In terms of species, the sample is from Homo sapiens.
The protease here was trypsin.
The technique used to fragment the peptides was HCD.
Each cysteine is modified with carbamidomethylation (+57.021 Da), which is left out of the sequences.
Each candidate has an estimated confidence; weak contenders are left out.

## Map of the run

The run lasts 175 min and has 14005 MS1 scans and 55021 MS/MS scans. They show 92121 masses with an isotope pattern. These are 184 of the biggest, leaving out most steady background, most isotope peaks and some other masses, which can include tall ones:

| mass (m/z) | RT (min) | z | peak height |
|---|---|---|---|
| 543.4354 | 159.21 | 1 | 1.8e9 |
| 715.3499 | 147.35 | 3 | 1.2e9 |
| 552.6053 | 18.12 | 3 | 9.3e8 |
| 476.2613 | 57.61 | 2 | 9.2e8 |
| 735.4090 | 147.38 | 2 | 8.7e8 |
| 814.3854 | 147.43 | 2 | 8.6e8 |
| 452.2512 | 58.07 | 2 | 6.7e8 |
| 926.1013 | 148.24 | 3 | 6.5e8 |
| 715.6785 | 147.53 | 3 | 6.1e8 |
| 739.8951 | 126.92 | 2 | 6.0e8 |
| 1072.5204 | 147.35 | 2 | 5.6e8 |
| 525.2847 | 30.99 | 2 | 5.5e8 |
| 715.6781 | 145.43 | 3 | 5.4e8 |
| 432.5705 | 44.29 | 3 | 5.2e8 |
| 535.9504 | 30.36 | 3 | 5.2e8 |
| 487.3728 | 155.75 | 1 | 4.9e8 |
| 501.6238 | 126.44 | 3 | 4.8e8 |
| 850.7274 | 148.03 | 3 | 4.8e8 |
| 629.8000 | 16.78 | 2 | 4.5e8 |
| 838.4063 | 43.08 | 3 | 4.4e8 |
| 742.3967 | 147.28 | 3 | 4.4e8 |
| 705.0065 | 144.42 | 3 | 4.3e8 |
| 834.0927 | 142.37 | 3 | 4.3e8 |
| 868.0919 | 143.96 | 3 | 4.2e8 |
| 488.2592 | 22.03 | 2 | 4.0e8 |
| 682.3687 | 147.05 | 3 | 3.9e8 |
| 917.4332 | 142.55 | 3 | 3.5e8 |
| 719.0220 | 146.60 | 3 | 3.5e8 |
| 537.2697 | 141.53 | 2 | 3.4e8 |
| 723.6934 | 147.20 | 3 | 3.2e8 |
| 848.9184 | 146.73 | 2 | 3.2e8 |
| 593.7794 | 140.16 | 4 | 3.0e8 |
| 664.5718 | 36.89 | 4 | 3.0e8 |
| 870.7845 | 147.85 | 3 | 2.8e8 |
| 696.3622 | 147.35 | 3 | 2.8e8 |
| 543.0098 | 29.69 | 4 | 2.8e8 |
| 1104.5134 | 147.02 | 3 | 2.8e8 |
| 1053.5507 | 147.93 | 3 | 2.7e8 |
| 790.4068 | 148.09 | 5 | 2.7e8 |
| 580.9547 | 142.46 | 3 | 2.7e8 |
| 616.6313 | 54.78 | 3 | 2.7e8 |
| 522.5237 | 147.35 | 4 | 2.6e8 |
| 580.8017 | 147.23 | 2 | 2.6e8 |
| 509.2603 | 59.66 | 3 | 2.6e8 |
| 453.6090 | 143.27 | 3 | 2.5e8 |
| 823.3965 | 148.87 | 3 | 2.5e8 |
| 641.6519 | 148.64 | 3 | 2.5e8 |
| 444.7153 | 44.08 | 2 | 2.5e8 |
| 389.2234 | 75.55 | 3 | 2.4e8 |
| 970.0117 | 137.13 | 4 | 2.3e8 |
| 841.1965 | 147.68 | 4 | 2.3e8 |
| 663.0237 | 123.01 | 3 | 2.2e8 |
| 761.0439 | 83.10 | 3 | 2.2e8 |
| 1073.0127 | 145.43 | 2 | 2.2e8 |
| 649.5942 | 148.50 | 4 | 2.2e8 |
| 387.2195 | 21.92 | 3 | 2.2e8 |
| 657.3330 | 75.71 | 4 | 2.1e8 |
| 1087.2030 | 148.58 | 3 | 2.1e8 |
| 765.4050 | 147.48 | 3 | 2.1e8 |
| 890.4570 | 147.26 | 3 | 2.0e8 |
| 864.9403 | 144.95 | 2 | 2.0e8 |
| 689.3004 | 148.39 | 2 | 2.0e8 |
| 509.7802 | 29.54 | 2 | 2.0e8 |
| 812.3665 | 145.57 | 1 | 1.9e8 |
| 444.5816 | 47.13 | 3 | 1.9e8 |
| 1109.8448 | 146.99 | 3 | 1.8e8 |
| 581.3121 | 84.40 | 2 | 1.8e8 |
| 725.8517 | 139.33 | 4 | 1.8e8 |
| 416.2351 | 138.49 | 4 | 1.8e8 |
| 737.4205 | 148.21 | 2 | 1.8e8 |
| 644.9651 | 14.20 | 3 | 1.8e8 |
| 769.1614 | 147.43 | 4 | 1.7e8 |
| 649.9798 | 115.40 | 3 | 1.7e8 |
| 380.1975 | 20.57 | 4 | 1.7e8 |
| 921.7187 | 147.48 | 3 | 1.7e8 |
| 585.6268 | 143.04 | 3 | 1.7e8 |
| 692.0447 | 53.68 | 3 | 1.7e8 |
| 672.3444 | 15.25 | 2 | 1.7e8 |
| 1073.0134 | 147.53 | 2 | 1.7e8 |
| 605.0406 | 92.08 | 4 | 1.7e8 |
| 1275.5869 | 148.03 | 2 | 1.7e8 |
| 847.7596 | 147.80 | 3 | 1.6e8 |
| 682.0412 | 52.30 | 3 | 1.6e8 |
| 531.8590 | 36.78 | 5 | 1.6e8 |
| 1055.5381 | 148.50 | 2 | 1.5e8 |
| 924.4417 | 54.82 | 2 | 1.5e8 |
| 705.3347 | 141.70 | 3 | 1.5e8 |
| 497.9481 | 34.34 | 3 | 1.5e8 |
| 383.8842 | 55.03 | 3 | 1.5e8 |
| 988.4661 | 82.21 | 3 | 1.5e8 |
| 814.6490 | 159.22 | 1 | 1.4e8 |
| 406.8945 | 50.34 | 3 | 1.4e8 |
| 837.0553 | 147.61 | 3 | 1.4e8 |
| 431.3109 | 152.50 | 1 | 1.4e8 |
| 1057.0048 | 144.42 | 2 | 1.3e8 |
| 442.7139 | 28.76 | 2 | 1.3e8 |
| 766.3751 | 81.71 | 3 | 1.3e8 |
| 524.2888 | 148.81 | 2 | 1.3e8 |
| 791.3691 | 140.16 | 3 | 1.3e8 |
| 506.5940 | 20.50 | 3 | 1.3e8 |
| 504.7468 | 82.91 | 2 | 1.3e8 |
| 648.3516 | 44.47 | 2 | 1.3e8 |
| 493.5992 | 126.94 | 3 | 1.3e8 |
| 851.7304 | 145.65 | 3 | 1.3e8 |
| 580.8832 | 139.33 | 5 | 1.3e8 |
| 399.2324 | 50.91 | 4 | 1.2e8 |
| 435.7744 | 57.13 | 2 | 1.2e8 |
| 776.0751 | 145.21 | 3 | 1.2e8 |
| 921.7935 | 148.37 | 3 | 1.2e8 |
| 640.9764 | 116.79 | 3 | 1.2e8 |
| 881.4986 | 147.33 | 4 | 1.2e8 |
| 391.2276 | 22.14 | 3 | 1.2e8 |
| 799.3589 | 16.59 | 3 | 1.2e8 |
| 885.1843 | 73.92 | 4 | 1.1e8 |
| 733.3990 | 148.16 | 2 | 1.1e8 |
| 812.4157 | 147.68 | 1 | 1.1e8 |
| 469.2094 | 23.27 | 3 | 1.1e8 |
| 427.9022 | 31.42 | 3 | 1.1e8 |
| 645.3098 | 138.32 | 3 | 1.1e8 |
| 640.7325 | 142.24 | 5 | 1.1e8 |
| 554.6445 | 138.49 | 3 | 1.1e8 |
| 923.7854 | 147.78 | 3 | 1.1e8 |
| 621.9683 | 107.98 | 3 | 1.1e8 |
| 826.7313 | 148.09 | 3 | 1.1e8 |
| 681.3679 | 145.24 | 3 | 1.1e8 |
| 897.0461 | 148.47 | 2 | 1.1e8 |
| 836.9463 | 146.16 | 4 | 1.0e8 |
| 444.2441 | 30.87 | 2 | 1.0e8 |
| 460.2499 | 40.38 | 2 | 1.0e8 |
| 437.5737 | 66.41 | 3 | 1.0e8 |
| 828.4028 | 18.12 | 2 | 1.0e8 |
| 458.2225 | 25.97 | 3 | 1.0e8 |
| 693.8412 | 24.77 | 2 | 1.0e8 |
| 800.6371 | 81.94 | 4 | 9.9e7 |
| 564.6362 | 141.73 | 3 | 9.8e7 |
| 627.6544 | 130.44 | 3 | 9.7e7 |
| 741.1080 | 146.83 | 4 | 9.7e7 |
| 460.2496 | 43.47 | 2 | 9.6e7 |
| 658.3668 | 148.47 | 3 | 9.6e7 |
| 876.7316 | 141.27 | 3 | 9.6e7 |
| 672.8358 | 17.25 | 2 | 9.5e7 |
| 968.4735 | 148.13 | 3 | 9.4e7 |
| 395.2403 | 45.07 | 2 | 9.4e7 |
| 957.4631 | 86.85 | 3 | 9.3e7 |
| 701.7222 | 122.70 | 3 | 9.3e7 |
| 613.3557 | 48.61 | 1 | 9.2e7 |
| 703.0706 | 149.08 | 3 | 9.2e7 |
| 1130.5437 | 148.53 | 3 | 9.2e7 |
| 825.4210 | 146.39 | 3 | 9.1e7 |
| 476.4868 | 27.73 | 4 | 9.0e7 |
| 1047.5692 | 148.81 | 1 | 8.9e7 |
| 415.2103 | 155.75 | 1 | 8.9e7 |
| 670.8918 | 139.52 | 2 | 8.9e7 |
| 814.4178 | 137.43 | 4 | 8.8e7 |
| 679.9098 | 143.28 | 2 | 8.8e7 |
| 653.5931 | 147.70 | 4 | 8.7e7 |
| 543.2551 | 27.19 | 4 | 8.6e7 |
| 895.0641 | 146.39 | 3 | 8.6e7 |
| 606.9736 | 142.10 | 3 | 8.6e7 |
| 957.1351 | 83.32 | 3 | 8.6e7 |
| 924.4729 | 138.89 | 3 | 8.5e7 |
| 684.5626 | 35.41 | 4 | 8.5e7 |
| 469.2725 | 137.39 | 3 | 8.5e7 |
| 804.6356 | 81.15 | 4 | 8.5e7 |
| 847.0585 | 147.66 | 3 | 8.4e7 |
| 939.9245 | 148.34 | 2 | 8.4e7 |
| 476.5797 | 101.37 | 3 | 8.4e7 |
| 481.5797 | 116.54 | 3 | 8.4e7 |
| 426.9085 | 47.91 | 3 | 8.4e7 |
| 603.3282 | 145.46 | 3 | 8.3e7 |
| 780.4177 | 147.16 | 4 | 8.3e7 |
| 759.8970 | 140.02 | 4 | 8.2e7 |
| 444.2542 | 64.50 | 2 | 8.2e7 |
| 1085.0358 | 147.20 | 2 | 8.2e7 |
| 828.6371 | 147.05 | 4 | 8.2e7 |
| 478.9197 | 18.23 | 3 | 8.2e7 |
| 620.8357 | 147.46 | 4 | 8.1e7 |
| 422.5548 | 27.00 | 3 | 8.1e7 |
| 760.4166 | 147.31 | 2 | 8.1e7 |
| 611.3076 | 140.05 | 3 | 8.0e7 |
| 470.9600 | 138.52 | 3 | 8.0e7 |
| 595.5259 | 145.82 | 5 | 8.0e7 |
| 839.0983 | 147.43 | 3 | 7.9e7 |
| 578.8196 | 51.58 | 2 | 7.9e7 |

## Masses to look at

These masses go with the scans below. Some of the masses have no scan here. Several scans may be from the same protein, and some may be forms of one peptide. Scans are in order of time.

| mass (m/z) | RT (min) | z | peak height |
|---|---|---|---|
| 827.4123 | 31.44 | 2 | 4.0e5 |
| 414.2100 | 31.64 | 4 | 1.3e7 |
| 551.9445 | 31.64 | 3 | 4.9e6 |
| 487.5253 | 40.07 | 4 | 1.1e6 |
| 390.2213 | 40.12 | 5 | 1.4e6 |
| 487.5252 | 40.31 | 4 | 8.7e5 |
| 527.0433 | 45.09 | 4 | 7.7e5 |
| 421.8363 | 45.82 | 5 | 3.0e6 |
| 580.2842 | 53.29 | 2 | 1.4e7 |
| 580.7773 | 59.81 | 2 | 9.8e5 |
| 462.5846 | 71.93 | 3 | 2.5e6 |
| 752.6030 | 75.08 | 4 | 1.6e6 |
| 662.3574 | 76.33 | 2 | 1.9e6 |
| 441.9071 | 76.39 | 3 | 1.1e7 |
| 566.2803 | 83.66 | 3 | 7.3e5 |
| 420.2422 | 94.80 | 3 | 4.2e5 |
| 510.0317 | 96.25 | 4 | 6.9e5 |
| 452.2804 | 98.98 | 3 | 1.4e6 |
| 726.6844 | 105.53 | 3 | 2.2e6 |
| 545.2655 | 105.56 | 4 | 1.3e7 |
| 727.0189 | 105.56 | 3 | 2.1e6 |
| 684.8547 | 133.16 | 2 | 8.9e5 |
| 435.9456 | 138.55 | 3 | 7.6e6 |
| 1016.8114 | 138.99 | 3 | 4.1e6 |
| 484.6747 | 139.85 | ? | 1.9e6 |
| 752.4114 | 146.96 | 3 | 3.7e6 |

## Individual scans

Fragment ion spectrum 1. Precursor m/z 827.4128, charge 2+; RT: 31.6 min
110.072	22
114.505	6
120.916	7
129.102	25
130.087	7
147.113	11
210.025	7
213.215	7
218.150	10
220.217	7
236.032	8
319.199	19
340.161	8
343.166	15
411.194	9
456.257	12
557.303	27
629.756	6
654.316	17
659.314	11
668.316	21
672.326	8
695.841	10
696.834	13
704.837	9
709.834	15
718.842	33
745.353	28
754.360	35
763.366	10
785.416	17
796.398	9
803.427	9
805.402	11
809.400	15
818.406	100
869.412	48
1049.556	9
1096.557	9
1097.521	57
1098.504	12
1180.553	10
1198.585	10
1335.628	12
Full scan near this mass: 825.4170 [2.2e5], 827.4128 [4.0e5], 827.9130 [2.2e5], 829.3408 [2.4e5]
Peak assignments:
110.072	Imm-H
129.102	y1-18
130.087	y1-17
147.113	y1
218.150	y2
319.199	y3
340.161	int. THT
456.257	y4
557.303	y5
654.316	y6-18
659.314	b12-18^2
668.316	b12^2
672.326	y6
709.834	b13-18^2
718.842	b13^2
745.353	b14-18^2
754.360	b14^2
785.416	y7
818.406	parent-18^2
869.412	b8
1096.557	y10
1097.521	b10
1180.553	b11-18
1335.628	b12
Peptide matches:
1) GERQSPVDIDTHTAK 0.99
Protein: Carbonic anhydrase 2 (CA2, P00918)

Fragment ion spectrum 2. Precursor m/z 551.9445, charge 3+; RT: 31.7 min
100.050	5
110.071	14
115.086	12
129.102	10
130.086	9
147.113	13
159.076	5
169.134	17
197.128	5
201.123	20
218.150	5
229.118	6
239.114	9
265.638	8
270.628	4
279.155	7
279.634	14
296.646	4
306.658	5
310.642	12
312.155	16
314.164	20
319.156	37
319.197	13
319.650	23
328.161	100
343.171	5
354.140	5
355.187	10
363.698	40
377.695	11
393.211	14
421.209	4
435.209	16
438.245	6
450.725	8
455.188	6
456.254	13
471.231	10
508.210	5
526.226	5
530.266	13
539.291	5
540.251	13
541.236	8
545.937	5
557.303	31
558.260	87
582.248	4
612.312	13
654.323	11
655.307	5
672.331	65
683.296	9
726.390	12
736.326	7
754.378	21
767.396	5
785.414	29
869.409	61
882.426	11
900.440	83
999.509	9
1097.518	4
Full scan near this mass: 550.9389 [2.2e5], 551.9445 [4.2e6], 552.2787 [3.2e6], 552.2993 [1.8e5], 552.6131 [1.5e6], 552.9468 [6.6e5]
Same neutral mass as scan 1, in a different charge state and at about the same time. Shared peaks include that scan's b10, y1, y2, y3, y4, y5, y6 and y7.
Peak assignments:
110.071	Imm-H
129.102	y1-18
130.086	y1-17
147.113	y1
159.076	a2
169.134	int. PV-28
197.128	int. PV
201.123	y2-17
218.150	y2
229.118	int. DI
239.114	int. TH
270.628	b5-18^2
279.155	y5^2
279.634	b5^2
312.155	int. PVD
319.156	b6-18^2
319.197	y3
319.650	b6-17^2
328.161	b6^2
343.171	b3
354.140	int. DTH
377.695	b7^2
393.211	y7^2
435.209	b8^2
438.245	y4-18
450.725	y8^2
455.188	int. DTHT
456.254	y4
471.231	b4
530.266	a5
539.291	y5-18
540.251	b5-18
541.236	b5-17
545.937	parent-18^3
557.303	y5
558.260	b5
654.323	y6-18
672.331	y6
726.390	a7
754.378	b7
767.396	y7-18
785.414	y7
869.409	b8
882.426	y8-18
900.440	y8
999.509	y9
1097.518	b10
Peptide matches:
1) GERQSPVDIDTHTAK 0.99
Protein: Carbonic anhydrase 2 (CA2, P00918)

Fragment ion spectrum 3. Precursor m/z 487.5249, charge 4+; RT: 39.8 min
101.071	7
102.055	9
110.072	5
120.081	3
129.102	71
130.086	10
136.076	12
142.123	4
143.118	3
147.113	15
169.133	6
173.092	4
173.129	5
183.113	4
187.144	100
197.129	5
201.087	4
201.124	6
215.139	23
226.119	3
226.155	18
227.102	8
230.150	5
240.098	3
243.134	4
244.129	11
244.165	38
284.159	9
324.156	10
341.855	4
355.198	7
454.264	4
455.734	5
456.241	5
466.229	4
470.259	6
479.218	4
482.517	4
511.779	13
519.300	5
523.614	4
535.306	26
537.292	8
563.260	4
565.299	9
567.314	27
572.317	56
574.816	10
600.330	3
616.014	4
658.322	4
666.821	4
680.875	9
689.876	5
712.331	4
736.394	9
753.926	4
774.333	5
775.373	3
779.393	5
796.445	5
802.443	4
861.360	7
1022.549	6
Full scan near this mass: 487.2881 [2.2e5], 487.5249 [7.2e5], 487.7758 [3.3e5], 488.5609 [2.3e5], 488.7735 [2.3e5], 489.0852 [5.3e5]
Peak assignments:
102.055	Imm-E
129.102	y1-18
130.086	y1-17
147.113	y1
187.144	a2
197.129	b2-18
215.139	b2
226.155	y2-18
227.102	int. EP
230.150	int. TK
243.134	int. IE
244.165	y2
284.159	y5^2
324.156	int. PPE
355.198	y3-18
454.264	b8-18^2
456.241	int. KPET
470.259	y4
511.779	y9^2
535.306	y14^3
567.314	y5
616.014	y16^3
680.875	y12-18^2
689.876	y12^2
753.926	y13^2
796.445	y7
1022.549	y9
Peptide matches:
1) TIEPKEVKPETKPPEPK 0.99
Protein: Gamma-aminobutyric acid receptor subunit alpha-1 (GABRA1, P14867)

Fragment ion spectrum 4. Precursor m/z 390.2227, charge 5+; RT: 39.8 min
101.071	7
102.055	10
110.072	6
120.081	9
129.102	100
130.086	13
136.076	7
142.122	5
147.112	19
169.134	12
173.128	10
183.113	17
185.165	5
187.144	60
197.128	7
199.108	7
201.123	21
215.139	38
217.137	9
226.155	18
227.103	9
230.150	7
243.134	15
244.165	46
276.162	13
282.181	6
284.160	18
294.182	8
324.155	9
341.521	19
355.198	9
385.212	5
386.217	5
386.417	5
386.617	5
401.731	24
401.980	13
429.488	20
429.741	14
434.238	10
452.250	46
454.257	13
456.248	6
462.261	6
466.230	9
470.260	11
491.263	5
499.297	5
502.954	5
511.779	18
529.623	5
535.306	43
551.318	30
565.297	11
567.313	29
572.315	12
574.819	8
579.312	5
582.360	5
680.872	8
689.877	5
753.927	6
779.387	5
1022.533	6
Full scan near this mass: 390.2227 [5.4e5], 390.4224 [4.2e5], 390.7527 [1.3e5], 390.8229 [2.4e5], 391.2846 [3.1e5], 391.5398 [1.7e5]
The same neutral mass as scan 3, at another charge and at about the same time. Shared peaks include scan 3's y2, y4, y5, y5^2, y9^2, y12^2, y13^2 and y14^3.
Peak assignments:
102.055	Imm-E
129.102	y1-18
130.086	y1-17
147.112	y1
187.144	a2
197.128	b2-18
199.108	int. EP-28
215.139	b2
226.155	y2-18
227.103	int. EP
230.150	int. TK
243.134	int. IE
244.165	y2
276.162	b5-18^2
284.160	y5^2
324.155	int. PPE
341.521	y9^3
355.198	y3-18
386.617	parent-18^5
452.250	y4-18
470.260	y4
502.954	y13^3
511.779	y9^2
535.306	y14^3
551.318	b5-18
567.313	y5
582.360	int. PKEVK
680.872	y12-18^2
689.877	y12^2
753.927	y13^2
Peptide matches:
1) TIEPKEVKPETKPPEPK 0.99
Protein: Gamma-aminobutyric acid receptor subunit alpha-1 (GABRA1, P14867)

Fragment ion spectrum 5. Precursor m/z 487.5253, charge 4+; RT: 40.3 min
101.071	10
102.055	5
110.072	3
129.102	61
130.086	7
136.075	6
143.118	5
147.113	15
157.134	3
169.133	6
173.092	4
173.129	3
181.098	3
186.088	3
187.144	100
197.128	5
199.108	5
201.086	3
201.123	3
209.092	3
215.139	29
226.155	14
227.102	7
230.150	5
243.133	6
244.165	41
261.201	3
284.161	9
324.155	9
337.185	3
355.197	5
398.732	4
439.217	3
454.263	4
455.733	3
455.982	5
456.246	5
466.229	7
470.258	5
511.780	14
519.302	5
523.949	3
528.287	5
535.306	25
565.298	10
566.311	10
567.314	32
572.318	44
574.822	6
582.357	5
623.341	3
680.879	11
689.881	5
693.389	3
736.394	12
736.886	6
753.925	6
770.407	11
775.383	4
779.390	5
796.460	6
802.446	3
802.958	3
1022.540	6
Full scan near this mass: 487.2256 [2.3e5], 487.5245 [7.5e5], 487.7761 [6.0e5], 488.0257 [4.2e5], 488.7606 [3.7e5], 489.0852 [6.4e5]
The same precursor as scan 3. Shared peaks include scan 3's y4, y5, y5^2, y7, y9^2, y12^2, y13^2 and y14^3.
Peak assignments:
102.055	Imm-E
129.102	y1-18
130.086	y1-17
147.113	y1
187.144	a2
197.128	b2-18
199.108	int. EP-28
209.092	int. EP-18
215.139	b2
226.155	y2-18
227.102	int. EP
230.150	int. TK
243.133	int. IE
244.165	y2
284.161	y5^2
324.155	int. PPE
355.197	y3-18
398.732	y7^2
454.263	b8-18^2
456.246	int. KPET
470.258	y4
511.780	y9^2
535.306	y14^3
567.314	y5
582.357	int. PKEVK
680.879	y12-18^2
689.881	y12^2
753.925	y13^2
796.460	y7
Peptide matches:
1) TIEPKEVKPETKPPEPK 0.99
Protein: Gamma-aminobutyric acid receptor subunit alpha-1 (GABRA1, P14867)

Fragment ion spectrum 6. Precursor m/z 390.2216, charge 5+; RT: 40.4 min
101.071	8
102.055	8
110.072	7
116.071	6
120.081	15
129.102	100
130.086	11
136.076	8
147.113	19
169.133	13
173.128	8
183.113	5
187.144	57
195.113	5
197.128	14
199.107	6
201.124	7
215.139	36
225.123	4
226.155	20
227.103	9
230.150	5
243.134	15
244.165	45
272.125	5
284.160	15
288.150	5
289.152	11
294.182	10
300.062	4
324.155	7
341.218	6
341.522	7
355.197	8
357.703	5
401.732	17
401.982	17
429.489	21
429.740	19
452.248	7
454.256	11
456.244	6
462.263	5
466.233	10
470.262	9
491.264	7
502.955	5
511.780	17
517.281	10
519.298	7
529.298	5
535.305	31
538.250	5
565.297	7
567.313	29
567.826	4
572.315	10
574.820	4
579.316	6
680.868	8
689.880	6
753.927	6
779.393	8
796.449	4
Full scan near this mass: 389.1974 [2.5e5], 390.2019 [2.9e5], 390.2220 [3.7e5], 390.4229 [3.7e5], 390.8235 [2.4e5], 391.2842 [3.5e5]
The same neutral mass as scan 5, at another charge and at about the same time. The peaks in common include scan 5's y4, y5, y5^2, y7, y9^2, y12^2, y13^2 and y14^3.
Peak assignments:
102.055	Imm-E
129.102	y1-18
130.086	y1-17
147.113	y1
187.144	a2
195.113	int. PP
197.128	b2-18
199.107	int. EP-28
215.139	b2
225.123	int. IE-18
226.155	y2-18
227.103	int. EP
230.150	int. TK
243.134	int. IE
244.165	y2
284.160	y5^2
324.155	int. PPE
341.522	y9^3
355.197	y3-18
452.248	y4-18
456.244	int. KPET
470.262	y4
502.955	y13^3
511.780	y9^2
535.305	y14^3
567.313	y5
689.880	y12^2
753.927	y13^2
796.449	y7
Peptide matches:
1) TIEPKEVKPETKPPEPK 0.99
Protein: Gamma-aminobutyric acid receptor subunit alpha-1 (GABRA1, P14867)

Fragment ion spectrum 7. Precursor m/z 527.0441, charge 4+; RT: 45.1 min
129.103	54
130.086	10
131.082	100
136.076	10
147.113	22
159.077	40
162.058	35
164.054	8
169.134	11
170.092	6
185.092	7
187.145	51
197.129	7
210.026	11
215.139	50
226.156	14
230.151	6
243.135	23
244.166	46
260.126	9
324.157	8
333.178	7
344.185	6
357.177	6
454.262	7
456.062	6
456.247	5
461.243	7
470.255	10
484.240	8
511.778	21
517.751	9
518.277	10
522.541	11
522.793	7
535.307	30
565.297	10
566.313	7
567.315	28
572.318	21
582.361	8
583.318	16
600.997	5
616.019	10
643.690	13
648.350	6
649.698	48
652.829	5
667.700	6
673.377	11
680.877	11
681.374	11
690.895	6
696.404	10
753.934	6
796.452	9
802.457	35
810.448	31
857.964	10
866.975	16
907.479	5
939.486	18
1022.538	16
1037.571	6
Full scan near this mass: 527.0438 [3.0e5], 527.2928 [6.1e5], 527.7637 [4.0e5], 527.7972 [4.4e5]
Relative to scan 4, the neutral mass is about 158.07 Da heavier. The peaks in common include scan 4's y1, y2, y4, y5, y9^2, y13^2 and y14^3.
Peak assignments:
129.103	y1-18
130.086	y1-17
131.082	a2
147.113	y1
159.077	b2
187.145	int. TI-28
197.129	int. TI-18
215.139	int. TI
226.156	y2-18
230.151	int. TK
243.135	int. IE
244.166	y2
260.126	b3
324.157	int. PPE
456.247	int. KPET
470.255	y4
484.240	b5-18
511.778	y9^2
522.541	parent-18^4
522.793	parent-17^4
535.307	y14^3
567.315	y5
582.361	int. PKEVK
616.019	y16^3
649.698	y17^3
673.377	y18^3
680.877	y12-18^2
681.374	y12-17^2
753.934	y13^2
796.452	y7
802.457	y14^2
857.964	b16-18^2
866.975	b16^2
907.479	y8-18
1022.538	y9
Peptide matches:
1) SATIEPKEVKPETKPPEPK 0.99
Protein: Gamma-aminobutyric acid receptor subunit alpha-1 (GABRA1, P14867)

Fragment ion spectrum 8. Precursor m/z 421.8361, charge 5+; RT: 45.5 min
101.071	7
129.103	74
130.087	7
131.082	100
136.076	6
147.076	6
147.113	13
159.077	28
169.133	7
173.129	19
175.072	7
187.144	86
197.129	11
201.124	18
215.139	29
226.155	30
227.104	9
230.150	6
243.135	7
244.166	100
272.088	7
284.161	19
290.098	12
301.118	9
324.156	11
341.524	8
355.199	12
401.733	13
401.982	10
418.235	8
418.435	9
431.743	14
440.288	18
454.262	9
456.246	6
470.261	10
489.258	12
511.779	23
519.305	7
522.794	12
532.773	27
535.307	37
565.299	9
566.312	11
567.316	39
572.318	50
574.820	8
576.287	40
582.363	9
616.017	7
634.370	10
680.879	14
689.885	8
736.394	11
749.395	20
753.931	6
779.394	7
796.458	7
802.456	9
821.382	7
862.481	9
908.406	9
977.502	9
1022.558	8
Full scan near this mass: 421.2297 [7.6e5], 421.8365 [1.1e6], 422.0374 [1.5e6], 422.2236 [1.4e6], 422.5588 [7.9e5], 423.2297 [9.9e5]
Same neutral mass as scan 7, at another charge and at about the same time. Shared peaks include that scan's y5, y7, y9, y9^2, y13^2, y14^2, y14^3 and y16^3.
Peak assignments:
129.103	y1-18
130.087	y1-17
131.082	a2
147.113	y1
159.077	b2
187.144	int. TI-28
197.129	int. TI-18
215.139	int. TI
226.155	y2-18
227.104	int. EP
230.150	int. TK
243.135	int. IE
244.166	y2
284.161	y5^2
324.156	int. PPE
341.524	y9^3
355.199	b4-18
418.235	parent-18^5
418.435	parent-17^5
456.246	int. KPET
470.261	y4
511.779	y9^2
535.307	y14^3
567.316	y5
582.363	int. PKEVK
616.017	y16^3
680.879	y12-18^2
689.885	y12^2
753.931	y13^2
796.458	y7
802.456	y14^2
1022.558	y9
Peptide matches:
1) SATIEPKEVKPETKPPEPK 0.99
Protein: Gamma-aminobutyric acid receptor subunit alpha-1 (GABRA1, P14867)
Another precursor seems to contribute: ISSDLDGHPVPK (3+), giving b2 201.124, y4 440.288, y6 634.370, y7 749.395, y8 862.481, y9 977.502

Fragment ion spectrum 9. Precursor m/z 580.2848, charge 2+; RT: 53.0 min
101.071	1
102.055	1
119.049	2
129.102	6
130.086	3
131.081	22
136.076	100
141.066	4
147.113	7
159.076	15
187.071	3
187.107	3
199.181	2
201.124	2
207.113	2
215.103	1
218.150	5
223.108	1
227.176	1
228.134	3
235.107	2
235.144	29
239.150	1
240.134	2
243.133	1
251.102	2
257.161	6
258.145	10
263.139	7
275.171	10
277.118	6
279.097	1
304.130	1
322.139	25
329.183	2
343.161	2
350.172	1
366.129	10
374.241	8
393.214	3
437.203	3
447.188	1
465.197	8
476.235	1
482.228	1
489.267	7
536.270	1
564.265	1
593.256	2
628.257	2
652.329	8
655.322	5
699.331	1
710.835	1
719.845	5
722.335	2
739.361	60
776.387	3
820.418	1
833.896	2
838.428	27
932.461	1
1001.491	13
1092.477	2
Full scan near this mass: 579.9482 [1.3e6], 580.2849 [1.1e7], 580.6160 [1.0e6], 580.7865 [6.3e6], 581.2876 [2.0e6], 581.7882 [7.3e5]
Peak assignments:
101.071	Imm-Q
129.102	y1-18
130.086	y1-17
131.081	a2
136.076	Imm-Y
141.066	b2-18
147.113	y1
159.076	b2
187.107	int. VS
207.113	int. AY-28
215.103	int. DV
223.108	int. SY-28
228.134	int. VQ
235.107	int. AY
235.144	int. YV-28
251.102	int. SY
257.161	y2-18
258.145	y2-17
263.139	int. YV
275.171	y2
279.097	int. YD
304.130	b3-18
322.139	b3
343.161	int. DVQ
350.172	int. YVS
366.129	int. SYD
374.241	y3
465.197	int. VSYD
489.267	y4
652.329	y5
722.335	y6-17
739.361	y6
820.418	y7-18
838.428	y7
1001.491	y8
Peptide matches:
1) SAYVSYDVQK 0.99
Protein: Transmembrane protein 106B (TMEM106B, Q9NUM4)

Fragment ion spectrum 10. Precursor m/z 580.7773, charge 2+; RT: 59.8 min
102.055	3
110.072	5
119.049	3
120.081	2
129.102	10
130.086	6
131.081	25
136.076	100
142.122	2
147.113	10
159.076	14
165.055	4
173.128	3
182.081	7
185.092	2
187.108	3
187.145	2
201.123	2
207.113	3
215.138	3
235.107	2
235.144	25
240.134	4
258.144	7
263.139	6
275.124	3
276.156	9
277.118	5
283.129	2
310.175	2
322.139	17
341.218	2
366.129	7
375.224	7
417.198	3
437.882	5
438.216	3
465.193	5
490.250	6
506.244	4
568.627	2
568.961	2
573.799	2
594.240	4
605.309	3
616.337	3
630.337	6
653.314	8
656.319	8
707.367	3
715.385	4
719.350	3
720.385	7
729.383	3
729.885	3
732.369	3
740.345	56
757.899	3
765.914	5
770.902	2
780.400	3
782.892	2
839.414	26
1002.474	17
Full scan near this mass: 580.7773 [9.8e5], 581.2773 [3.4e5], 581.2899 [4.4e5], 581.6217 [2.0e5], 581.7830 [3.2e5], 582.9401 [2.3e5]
Compared with scan 9, this peptide measures about 0.98 Da heavier. The peaks in common include scan 9's b2, b3 and y1. Moved by the same mass: scan 9's y2 to 276.156, y3 to 375.224, y4 to 490.250, y5 to 653.314, y6 to 740.345.
Peak assignments:
129.102	y1-18
130.086	y1-17
131.081	a2
136.076	Imm-Y
147.113	y1
159.076	b2
187.108	int. VS
207.113	int. AY-28
235.107	int. AY
235.144	int. YV-28
258.144	y2-18
263.139	int. YV
276.156	y2
322.139	b3
366.129	int. SYD
375.224	y3
490.250	y4
653.314	y5
740.345	y6
839.414	y7
1002.474	y8
Peptide matches:
1) SAYVSYDVQ[+0.9840]K 0.99
Protein: Transmembrane protein 106B (TMEM106B, Q9NUM4)

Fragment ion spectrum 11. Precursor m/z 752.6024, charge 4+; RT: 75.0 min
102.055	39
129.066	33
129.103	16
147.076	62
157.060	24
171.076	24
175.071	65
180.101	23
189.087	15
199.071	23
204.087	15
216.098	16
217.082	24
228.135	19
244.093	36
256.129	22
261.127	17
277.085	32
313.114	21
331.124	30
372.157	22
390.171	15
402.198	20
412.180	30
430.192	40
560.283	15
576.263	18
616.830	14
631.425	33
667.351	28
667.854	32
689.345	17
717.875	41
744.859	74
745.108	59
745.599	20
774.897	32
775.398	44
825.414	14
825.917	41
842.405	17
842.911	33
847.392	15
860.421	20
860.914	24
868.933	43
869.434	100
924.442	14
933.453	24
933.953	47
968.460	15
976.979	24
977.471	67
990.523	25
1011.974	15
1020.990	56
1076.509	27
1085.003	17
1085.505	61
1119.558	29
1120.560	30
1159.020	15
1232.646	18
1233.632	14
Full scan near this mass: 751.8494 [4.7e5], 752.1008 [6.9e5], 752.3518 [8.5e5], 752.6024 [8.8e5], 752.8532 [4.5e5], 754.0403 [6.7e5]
Peak assignments: none made
Peptide matches: no reliable match

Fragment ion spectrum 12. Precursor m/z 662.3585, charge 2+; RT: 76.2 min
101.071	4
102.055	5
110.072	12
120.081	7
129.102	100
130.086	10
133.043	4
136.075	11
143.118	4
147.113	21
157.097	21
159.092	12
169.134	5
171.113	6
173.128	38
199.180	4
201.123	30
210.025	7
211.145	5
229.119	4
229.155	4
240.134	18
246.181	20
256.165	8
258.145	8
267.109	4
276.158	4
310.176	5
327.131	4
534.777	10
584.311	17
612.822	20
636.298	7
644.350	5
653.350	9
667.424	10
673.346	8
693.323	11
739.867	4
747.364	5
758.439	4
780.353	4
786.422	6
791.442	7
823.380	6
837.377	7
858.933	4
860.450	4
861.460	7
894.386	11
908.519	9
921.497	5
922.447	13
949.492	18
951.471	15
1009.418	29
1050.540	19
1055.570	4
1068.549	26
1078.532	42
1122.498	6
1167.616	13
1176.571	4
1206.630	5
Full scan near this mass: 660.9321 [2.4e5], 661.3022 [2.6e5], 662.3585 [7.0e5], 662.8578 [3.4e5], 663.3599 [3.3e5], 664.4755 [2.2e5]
Peak assignments:
102.055	Imm-E
129.102	a2
133.043	Imm-C(cam)
136.075	Imm-Y
157.097	b2
229.155	y2-17
240.134	int. EK-18
246.181	y2
256.165	b3
258.145	int. EK
534.777	y8^2
584.311	y9^2
653.350	parent-18^2
673.346	b6
786.422	b7
908.519	y7
921.497	a8
949.492	b8
1050.540	y8-18
1068.549	y8
1078.532	b9
1167.616	y9
1206.630	b10
Peptide matches:
1) GVVCTRIYEKV 0.99
Protein: Myelin P2 protein (PMP2, P02689)

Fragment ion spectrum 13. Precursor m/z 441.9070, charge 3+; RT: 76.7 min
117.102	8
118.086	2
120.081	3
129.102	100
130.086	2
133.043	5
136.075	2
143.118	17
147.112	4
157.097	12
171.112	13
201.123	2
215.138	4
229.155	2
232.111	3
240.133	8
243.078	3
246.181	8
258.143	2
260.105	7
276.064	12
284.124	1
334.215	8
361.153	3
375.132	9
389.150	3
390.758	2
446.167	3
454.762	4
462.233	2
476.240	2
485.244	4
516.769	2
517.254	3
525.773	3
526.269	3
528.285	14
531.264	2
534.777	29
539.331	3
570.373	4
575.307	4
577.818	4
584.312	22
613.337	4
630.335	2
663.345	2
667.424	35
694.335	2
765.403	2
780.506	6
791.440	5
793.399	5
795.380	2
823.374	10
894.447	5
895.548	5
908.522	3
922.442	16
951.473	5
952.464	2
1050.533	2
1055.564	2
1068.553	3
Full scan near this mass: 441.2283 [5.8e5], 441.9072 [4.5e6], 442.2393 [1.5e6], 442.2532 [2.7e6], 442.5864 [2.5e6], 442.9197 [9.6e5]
Same neutral mass as scan 12, at another charge and at about the same time. Recurring here: that scan's b2, y2, y7, y8, y8^2 and y9^2.
Peak assignments:
118.086	y1
129.102	a2
133.043	Imm-C(cam)
136.075	Imm-Y
157.097	b2
229.155	y2-17
232.111	int. VC-28
240.133	int. EK-18
246.181	y2
258.143	int. EK
260.105	int. VC
361.153	int. VCT
454.762	y7^2
517.254	int. VCTR
525.773	y8-18^2
526.269	y8-17^2
534.777	y8^2
575.307	y9-18^2
584.312	y9^2
908.522	y7
1050.533	y8-18
1068.553	y8
Peptide matches:
1) GVVCTRIYEKV 0.99
Protein: Myelin P2 protein (PMP2, P02689)
Another precursor seems to contribute: VAVCDIPPRGLK (3+), giving y1 147.112, b2 171.112, y5 570.373, y6 667.424, y7 780.506, y9 1055.564

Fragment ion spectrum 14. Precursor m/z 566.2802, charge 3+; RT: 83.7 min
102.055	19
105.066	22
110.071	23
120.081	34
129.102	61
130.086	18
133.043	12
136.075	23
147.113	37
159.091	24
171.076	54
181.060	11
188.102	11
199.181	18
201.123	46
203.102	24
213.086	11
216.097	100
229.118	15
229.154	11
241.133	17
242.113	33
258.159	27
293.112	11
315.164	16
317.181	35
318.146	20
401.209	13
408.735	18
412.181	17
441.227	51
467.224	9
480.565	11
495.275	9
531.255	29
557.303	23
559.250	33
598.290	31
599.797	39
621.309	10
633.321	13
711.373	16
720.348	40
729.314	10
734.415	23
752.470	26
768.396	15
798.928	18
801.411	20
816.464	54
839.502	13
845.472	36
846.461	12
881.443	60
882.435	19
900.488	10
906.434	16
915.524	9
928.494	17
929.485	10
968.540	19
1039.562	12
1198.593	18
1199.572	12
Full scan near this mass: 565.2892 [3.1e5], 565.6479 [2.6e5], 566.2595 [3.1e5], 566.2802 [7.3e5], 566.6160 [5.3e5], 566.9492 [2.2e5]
Peak assignments:
110.071	Imm-H
120.081	Imm-F
129.102	y1-18
130.086	y1-17
147.113	y1
159.091	y3^2
242.113	int. P[+15.9949]GA
315.164	int. GISG
317.181	y3
318.146	int. P[+15.9949]GF
412.181	int. P[+15.9949]GAP[+15.9949]G
441.227	y9^2
480.565	y15^3
559.250	int. P[+15.9949]GAP[+15.9949]GF
598.290	y6
599.797	y12^2
711.373	y7
720.348	y15^2
768.396	y8
881.443	y9
1198.593	y12
Peptide matches:
1) SGLP[+15.9949]GAP[+15.9949]GFP[+15.9949]GISGHP[+15.9949]GK 0.40
2) another sequence or form 0.60
Protein: Collagen alpha-6(IV) chain (COL4A6, Q14031), if the peptide is right

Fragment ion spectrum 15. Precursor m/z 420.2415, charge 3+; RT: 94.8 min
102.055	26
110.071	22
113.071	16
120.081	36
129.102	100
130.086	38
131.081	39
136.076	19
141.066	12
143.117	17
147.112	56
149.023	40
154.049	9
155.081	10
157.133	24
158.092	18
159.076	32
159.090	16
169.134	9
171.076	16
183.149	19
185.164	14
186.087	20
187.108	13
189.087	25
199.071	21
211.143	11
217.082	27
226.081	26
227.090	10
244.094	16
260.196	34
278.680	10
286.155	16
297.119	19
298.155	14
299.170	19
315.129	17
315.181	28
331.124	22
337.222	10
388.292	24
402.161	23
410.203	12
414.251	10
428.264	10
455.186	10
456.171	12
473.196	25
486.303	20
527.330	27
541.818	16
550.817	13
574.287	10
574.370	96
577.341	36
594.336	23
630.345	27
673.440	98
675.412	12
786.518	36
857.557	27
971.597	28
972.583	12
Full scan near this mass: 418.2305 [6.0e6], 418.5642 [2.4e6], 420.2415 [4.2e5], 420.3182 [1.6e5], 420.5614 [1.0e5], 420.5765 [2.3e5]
Peak assignments:
102.055	Imm-E
129.102	y1-18
130.086	y1-17
131.081	a2
141.066	b2-18
147.112	y1
158.092	int. NA-28
159.076	b2
159.090	Imm-W
186.087	int. NA
189.087	int. SE-28
199.071	int. SE-18
217.082	int. SE
226.081	int. EN-18
244.094	int. EN
260.196	y2
286.155	int. VW
297.119	int. ENA-18
299.170	int. NAI
315.129	int. ENA
315.181	int. WK
331.124	int. SEN
337.222	y5^2
388.292	y3
402.161	b4
414.251	int. VWK
428.264	int. WKI
455.186	b5-18
456.171	b5-17
473.196	b5
486.303	y8^2
527.330	int. IVWK
541.818	y9-18^2
550.817	y9^2
574.370	y4
594.336	y10^2
673.440	y5
786.518	y6
857.557	y7
971.597	y8
Peptide matches:
1) ASENAIVWKIK 0.99
Protein: AP-2 complex subunit mu (AP2M1, Q96CW1)

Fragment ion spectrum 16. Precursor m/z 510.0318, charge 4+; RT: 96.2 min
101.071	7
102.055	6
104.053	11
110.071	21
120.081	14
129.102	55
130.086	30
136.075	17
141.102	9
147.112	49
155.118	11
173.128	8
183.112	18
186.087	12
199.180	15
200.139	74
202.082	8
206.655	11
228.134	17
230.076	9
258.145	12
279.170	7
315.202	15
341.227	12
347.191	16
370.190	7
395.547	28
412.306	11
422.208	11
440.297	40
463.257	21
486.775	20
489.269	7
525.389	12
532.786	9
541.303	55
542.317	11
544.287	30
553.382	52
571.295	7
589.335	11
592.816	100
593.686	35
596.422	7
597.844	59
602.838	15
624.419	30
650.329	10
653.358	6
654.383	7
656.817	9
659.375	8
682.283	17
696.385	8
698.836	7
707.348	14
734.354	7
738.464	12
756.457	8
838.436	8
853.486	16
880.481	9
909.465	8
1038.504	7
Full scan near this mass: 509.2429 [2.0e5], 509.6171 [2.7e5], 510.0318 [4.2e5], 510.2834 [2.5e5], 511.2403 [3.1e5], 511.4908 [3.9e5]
Peak assignments:
102.055	Imm-E
129.102	y1-18
130.086	y1-17
147.112	y1
186.087	int. AN
202.082	int. ND-28
230.076	int. ND
258.145	y2-18
341.227	b3
347.191	y3
395.547	y11^3
440.297	b4
486.775	y9^2
525.389	a5
544.287	y10^2
553.382	b5
592.816	y11^2
596.422	a6
624.419	b6
650.329	y12^2
698.836	y13-17^2
707.348	y13^2
734.354	y14-17^2
738.464	b7
853.486	b8
Peptide matches:
1) ARIVLANDPDADRLAVAEK 0.99
Protein: Phosphopentomutase (PGM2, Q96G03)

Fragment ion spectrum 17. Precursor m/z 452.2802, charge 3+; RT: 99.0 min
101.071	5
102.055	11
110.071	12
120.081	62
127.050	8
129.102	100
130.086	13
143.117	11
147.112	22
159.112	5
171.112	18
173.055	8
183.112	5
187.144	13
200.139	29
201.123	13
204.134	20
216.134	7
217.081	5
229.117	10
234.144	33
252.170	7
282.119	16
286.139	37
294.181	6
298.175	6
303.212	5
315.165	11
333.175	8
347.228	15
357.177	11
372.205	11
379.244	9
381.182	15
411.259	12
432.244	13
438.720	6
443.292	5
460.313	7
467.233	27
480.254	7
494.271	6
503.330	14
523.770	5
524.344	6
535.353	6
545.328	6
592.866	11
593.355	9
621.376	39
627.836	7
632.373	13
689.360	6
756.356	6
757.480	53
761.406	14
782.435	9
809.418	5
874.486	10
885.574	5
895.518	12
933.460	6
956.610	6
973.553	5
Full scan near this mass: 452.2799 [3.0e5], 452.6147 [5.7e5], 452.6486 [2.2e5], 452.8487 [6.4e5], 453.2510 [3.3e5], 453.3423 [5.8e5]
Peak assignments:
129.102	y1-18
130.086	y1-17
143.117	a2
147.112	y1
171.112	b2
216.134	y2-18
234.144	y2
286.139	b3
298.175	int. PTV
347.228	y3
357.177	int. GN[+0.9840]LA
379.244	y7^2
411.259	int. PTVI
443.292	y8^2
460.313	y4
524.344	int. PTVII
535.353	y10^2
592.866	y11^2
621.376	y12^2
757.480	y7
885.574	y8
895.518	b9
956.610	y9
Peptide matches:
1) LGN[+0.9840]LAKPTVIISK 0.99
Protein: Myelin P2 protein (PMP2, P02689)

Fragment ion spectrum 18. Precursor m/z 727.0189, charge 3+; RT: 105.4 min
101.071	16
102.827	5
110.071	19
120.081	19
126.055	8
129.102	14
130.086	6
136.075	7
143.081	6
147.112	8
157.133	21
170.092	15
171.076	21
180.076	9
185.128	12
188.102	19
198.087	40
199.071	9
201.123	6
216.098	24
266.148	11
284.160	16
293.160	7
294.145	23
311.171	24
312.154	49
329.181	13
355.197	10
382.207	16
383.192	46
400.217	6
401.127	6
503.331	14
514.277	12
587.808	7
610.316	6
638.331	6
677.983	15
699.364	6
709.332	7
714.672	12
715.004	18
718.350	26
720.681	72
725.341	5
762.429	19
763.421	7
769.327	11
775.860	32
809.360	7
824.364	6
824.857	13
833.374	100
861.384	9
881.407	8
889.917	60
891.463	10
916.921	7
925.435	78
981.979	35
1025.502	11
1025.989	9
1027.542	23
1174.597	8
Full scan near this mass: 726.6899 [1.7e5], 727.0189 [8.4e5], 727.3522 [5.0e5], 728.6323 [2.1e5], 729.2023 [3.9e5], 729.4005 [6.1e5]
Peak assignments:
101.071	a1
110.071	Imm-H
120.081	Imm-F
129.102	y1-18
130.086	y1-17
147.112	y1
157.133	int. IA-28
185.128	int. IA
188.102	a2
198.087	b2-18
199.071	b2-17
201.123	int. SI
216.098	b2
311.171	b3-18
312.154	b3-17
329.181	b3
382.207	b4-18
383.192	b4-17
400.217	b4
503.331	y4
514.277	y8^2
587.808	y9^2
610.316	b6-18
638.331	y10^2
718.350	y11^2
720.681	parent-18^3
725.341	b7-18
762.429	y6
775.860	y12^2
824.364	y13-18^2
824.857	y13-17^2
833.374	y13^2
881.407	y14-17^2
889.917	y14^2
916.921	y15-17^2
925.435	y15^2
981.979	y16^2
1025.502	y17^2
1027.542	y8
1174.597	y9
Peptide matches:
1) QSIAIDDCTFHQCVRLSK via the M+1 peak 0.99
Protein: AP-2 complex subunit mu (AP2M1, Q96CW1)

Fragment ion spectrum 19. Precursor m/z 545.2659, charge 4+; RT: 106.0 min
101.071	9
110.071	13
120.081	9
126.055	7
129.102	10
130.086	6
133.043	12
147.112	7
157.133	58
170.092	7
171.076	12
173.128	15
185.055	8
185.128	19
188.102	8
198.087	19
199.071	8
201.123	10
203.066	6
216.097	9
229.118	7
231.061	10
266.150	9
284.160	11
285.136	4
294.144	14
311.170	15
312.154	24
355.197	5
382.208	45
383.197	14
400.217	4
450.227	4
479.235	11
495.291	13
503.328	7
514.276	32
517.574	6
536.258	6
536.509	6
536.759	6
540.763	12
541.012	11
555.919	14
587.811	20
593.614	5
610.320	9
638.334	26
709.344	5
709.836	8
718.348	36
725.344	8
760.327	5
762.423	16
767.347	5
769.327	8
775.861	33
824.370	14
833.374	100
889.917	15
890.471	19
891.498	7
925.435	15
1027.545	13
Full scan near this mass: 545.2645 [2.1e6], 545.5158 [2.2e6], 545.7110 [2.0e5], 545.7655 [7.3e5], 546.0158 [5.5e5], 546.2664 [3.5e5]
Peak assignments:
101.071	a1
110.071	Imm-H
120.081	Imm-F
129.102	y1-18
130.086	y1-17
133.043	Imm-C(cam)
147.112	y1
157.133	int. IA-28
173.128	int. SI-28
185.128	int. IA
188.102	a2
198.087	b2-18
199.071	b2-17
201.123	int. SI
203.066	int. DD-28
216.097	b2
229.118	int. ID
231.061	int. DD
285.136	int. FH
311.170	b3-18
312.154	b3-17
382.208	b4-18
400.217	b4
479.235	y11^3
495.291	b5-18
503.328	y4
514.276	y8^2
517.574	y12^3
540.763	parent-18^4
541.012	parent-17^4
555.919	y13^3
587.811	y9^2
593.614	y14^3
610.320	b6-18
638.334	y10^2
709.344	y11-18^2
709.836	y11-17^2
718.348	y11^2
725.344	b7-18
762.423	y6
767.347	y12-17^2
775.861	y12^2
824.370	y13-18^2
833.374	y13^2
889.917	y14^2
925.435	y15^2
1027.545	y8
Peptide matches:
1) QSIAIDDCTFHQCVRLSK 0.99
Protein: AP-2 complex subunit mu (AP2M1, Q96CW1)

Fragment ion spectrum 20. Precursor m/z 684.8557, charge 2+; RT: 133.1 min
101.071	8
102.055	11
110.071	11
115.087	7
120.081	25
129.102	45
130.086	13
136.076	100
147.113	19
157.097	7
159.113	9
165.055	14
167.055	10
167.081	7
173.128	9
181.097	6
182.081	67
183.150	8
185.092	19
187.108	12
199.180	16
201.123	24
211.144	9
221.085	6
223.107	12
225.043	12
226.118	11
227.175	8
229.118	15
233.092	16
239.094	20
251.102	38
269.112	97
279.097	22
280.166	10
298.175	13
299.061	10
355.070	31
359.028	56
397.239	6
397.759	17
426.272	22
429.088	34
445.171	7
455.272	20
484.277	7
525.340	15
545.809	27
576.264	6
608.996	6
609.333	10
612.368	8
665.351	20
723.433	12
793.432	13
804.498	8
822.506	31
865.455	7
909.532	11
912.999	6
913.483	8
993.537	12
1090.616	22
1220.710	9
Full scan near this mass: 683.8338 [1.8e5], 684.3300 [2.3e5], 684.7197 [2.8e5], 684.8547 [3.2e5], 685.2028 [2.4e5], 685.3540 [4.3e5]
Peak assignments:
136.076	Imm-Y
182.081	y1
251.102	a2
269.112	y2
279.097	b2
280.166	int. PSL-18
298.175	int. PSL
426.272	int. PSLK
445.171	b4-18
484.277	int. PLSVS
545.809	y10^2
576.264	b5
665.351	y6
1090.616	y10
Peptide matches:
1) YDPSLKPLSVSY 0.80
2) another sequence or form 0.20
Protein: Carbonic anhydrase 2 (CA2, P00918), if the peptide is right

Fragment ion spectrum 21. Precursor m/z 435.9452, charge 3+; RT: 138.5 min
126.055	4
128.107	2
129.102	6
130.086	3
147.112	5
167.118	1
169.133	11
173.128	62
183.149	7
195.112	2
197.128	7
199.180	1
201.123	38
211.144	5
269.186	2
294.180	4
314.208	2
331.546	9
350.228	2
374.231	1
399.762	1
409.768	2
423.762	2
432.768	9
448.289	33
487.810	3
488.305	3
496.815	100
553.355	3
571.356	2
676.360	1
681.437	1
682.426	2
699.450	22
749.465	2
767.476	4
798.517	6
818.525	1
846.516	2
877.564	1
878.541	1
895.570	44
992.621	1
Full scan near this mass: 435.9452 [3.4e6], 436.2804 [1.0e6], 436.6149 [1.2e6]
Peak assignments:
129.102	y1-18
130.086	y1-17
147.112	y1
167.118	int. PP-28
169.133	int. PV-28
173.128	a2
183.149	int. IP-28
195.112	int. PP
197.128	int. PV
201.123	b2
211.144	int. IP
294.180	int. PPV
314.208	b3
331.546	y9^3
350.228	y6^2
399.762	y7^2
448.289	y8^2
487.810	y9-18^2
488.305	y9-17^2
496.815	y9^2
553.355	y10^2
571.356	b11-18^2
681.437	y6-18
682.426	y6-17
699.450	y6
798.517	y7
877.564	y8-18
878.541	y8-17
895.570	y8
992.621	y9
Peptide matches:
1) SLIPPVPRISVK 0.99
Protein: Vexin (VXN, Q8TAG6)

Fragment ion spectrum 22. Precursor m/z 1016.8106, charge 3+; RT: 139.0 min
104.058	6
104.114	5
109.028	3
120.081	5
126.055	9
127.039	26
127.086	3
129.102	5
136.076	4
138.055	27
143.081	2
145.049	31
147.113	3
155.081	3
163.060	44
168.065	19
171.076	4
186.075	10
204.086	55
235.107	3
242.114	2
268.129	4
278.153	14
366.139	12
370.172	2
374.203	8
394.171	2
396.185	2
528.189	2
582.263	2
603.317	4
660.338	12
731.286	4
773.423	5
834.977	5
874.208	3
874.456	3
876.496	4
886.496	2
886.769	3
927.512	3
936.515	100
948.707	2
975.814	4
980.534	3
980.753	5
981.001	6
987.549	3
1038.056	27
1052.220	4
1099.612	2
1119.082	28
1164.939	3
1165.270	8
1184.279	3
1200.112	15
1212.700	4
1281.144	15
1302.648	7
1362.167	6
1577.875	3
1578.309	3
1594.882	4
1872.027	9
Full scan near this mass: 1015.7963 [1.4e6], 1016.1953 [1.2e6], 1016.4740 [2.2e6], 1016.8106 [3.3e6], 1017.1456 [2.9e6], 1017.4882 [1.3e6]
Peak assignments:
127.086	int. GP-28
129.102	y1-18
138.055	ox HexNAc fragment
147.113	y1
155.081	int. GP
168.065	ox HexNAc-2H2O
186.075	ox HexNAc-H2O
204.086	ox HexNAc
278.153	y2
366.139	ox HexHexNAc
528.189	ox Hex2HexNAc
603.317	y5
660.338	y6
773.423	y7
834.977	Y0^2
936.515	Y1^2
987.549	y9
1038.056	Y2^2
1119.082	Y3^2
1200.112	Y4^2
1281.144	Y5^2
1872.027	Y1
Peptide matches:
1) ARLNN[+1378.4757]ITIIGPLDMK via the M+1 peak 0.90
Protein: Transmembrane protein 106B (TMEM106B, Q9NUM4)

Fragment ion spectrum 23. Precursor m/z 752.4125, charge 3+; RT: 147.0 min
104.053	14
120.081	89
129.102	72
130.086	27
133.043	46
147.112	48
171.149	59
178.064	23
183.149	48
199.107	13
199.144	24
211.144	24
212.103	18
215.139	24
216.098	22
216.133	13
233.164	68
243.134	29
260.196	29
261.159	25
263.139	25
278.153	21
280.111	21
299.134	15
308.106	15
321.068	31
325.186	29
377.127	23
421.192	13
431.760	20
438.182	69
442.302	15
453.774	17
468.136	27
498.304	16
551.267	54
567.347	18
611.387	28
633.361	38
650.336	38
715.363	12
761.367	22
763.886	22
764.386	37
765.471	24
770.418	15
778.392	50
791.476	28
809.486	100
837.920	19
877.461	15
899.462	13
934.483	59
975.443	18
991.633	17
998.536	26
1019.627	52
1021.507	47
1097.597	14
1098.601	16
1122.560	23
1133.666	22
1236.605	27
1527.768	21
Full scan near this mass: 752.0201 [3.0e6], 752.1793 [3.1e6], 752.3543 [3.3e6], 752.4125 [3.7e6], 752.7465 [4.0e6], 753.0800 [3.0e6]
Peak assignments:
104.053	Imm-M
129.102	y1-18
130.086	y1-17
133.043	Imm-C(cam)
147.112	y1
183.149	int. IP-28
199.107	int. PT
211.144	int. IP
215.139	a2
216.098	int. NT
243.134	b2
278.153	y2
325.186	int. PLN
438.182	y3
453.774	b8^2
498.304	b4
551.267	y4
611.387	b5
650.336	y5
715.363	y13-17^2
761.367	y6-17
778.392	y6
791.476	b7-18
809.486	b7
877.461	y7
934.483	y8
991.633	a9
998.536	y18-17^2
1019.627	b9
1021.507	y9
1122.560	y10
1133.666	b10
1236.605	y11
Peptide matches:
1) IEVRIPTPLNTSGVQVICMK 0.99
Protein: AP-2 complex subunit mu (AP2M1, Q96CW1)

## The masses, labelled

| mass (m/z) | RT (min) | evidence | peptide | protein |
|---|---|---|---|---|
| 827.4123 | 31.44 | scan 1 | GERQSPVDIDTHTAK | CA2 |
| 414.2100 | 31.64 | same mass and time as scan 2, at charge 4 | GERQSPVDIDTHTAK | CA2 |
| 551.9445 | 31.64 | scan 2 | GERQSPVDIDTHTAK | CA2 |
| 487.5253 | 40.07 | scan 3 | TIEPKEVKPETKPPEPK | GABRA1 |
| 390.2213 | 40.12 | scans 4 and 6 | TIEPKEVKPETKPPEPK | GABRA1 |
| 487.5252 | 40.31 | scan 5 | TIEPKEVKPETKPPEPK | GABRA1 |
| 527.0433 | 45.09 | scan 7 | SATIEPKEVKPETKPPEPK | GABRA1 |
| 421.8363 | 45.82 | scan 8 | SATIEPKEVKPETKPPEPK | GABRA1 |
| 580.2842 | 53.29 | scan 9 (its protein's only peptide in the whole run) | SAYVSYDVQK | TMEM106B (rests on one peptide) |
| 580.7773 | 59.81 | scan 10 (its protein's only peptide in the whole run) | SAYVSYDVQ[+0.9840]K | TMEM106B (rests on one peptide) |
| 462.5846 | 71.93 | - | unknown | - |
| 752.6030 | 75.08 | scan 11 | unknown | - |
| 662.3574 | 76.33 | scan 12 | GVVCTRIYEKV | PMP2 |
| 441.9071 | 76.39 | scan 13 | GVVCTRIYEKV | PMP2 |
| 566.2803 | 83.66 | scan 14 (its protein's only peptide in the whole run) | SGLP[+15.9949]GAP[+15.9949]GFP[+15.9949]GISGHP[+15.9949]GK (only a guess) | COL4A6, if the peptide is right (rests on one peptide) |
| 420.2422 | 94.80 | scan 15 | ASENAIVWKIK | AP2M1 |
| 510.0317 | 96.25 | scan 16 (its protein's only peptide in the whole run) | ARIVLANDPDADRLAVAEK | PGM2 (rests on one peptide) |
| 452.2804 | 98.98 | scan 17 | LGN[+0.9840]LAKPTVIISK | PMP2 |
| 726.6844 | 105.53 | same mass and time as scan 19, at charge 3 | QSIAIDDCTFHQCVRLSK | AP2M1 |
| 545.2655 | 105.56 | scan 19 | QSIAIDDCTFHQCVRLSK | AP2M1 |
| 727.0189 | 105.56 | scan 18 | QSIAIDDCTFHQCVRLSK via the M+1 peak | AP2M1 |
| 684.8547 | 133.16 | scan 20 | YDPSLKPLSVSY (uncertain) | CA2, if the peptide is right |
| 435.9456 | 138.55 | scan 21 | SLIPPVPRISVK | VXN |
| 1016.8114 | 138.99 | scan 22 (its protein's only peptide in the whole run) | ARLNN[+1378.4757]ITIIGPLDMK via the M+1 peak | TMEM106B (rests on one peptide) |
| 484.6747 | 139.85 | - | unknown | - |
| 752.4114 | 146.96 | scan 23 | IEVRIPTPLNTSGVQVICMK | AP2M1 |

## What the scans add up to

- Scans 3, 4, 5, 6, 7 and 8: 2 peptides of Gamma-aminobutyric acid receptor subunit alpha-1 (GABRA1, P14867). These scans cover residues 392-410 of its 456 residues.
- Scans 9, 10 and 22: 2 peptides of Transmembrane protein 106B (TMEM106B, Q9NUM4). These scans cover residues 130-139 and 179-193 of its 274 residues.
- Scans 12, 13 and 17: 2 peptides of Myelin P2 protein (PMP2, P02689). These scans cover residues 33-45 and 122-132 of its 132 residues.
- Scans 15, 18, 19 and 23: 3 peptides of AP-2 complex subunit mu (AP2M1, Q96CW1). These scans cover residues 239-256, 320-339 and 346-356 of its 435 residues.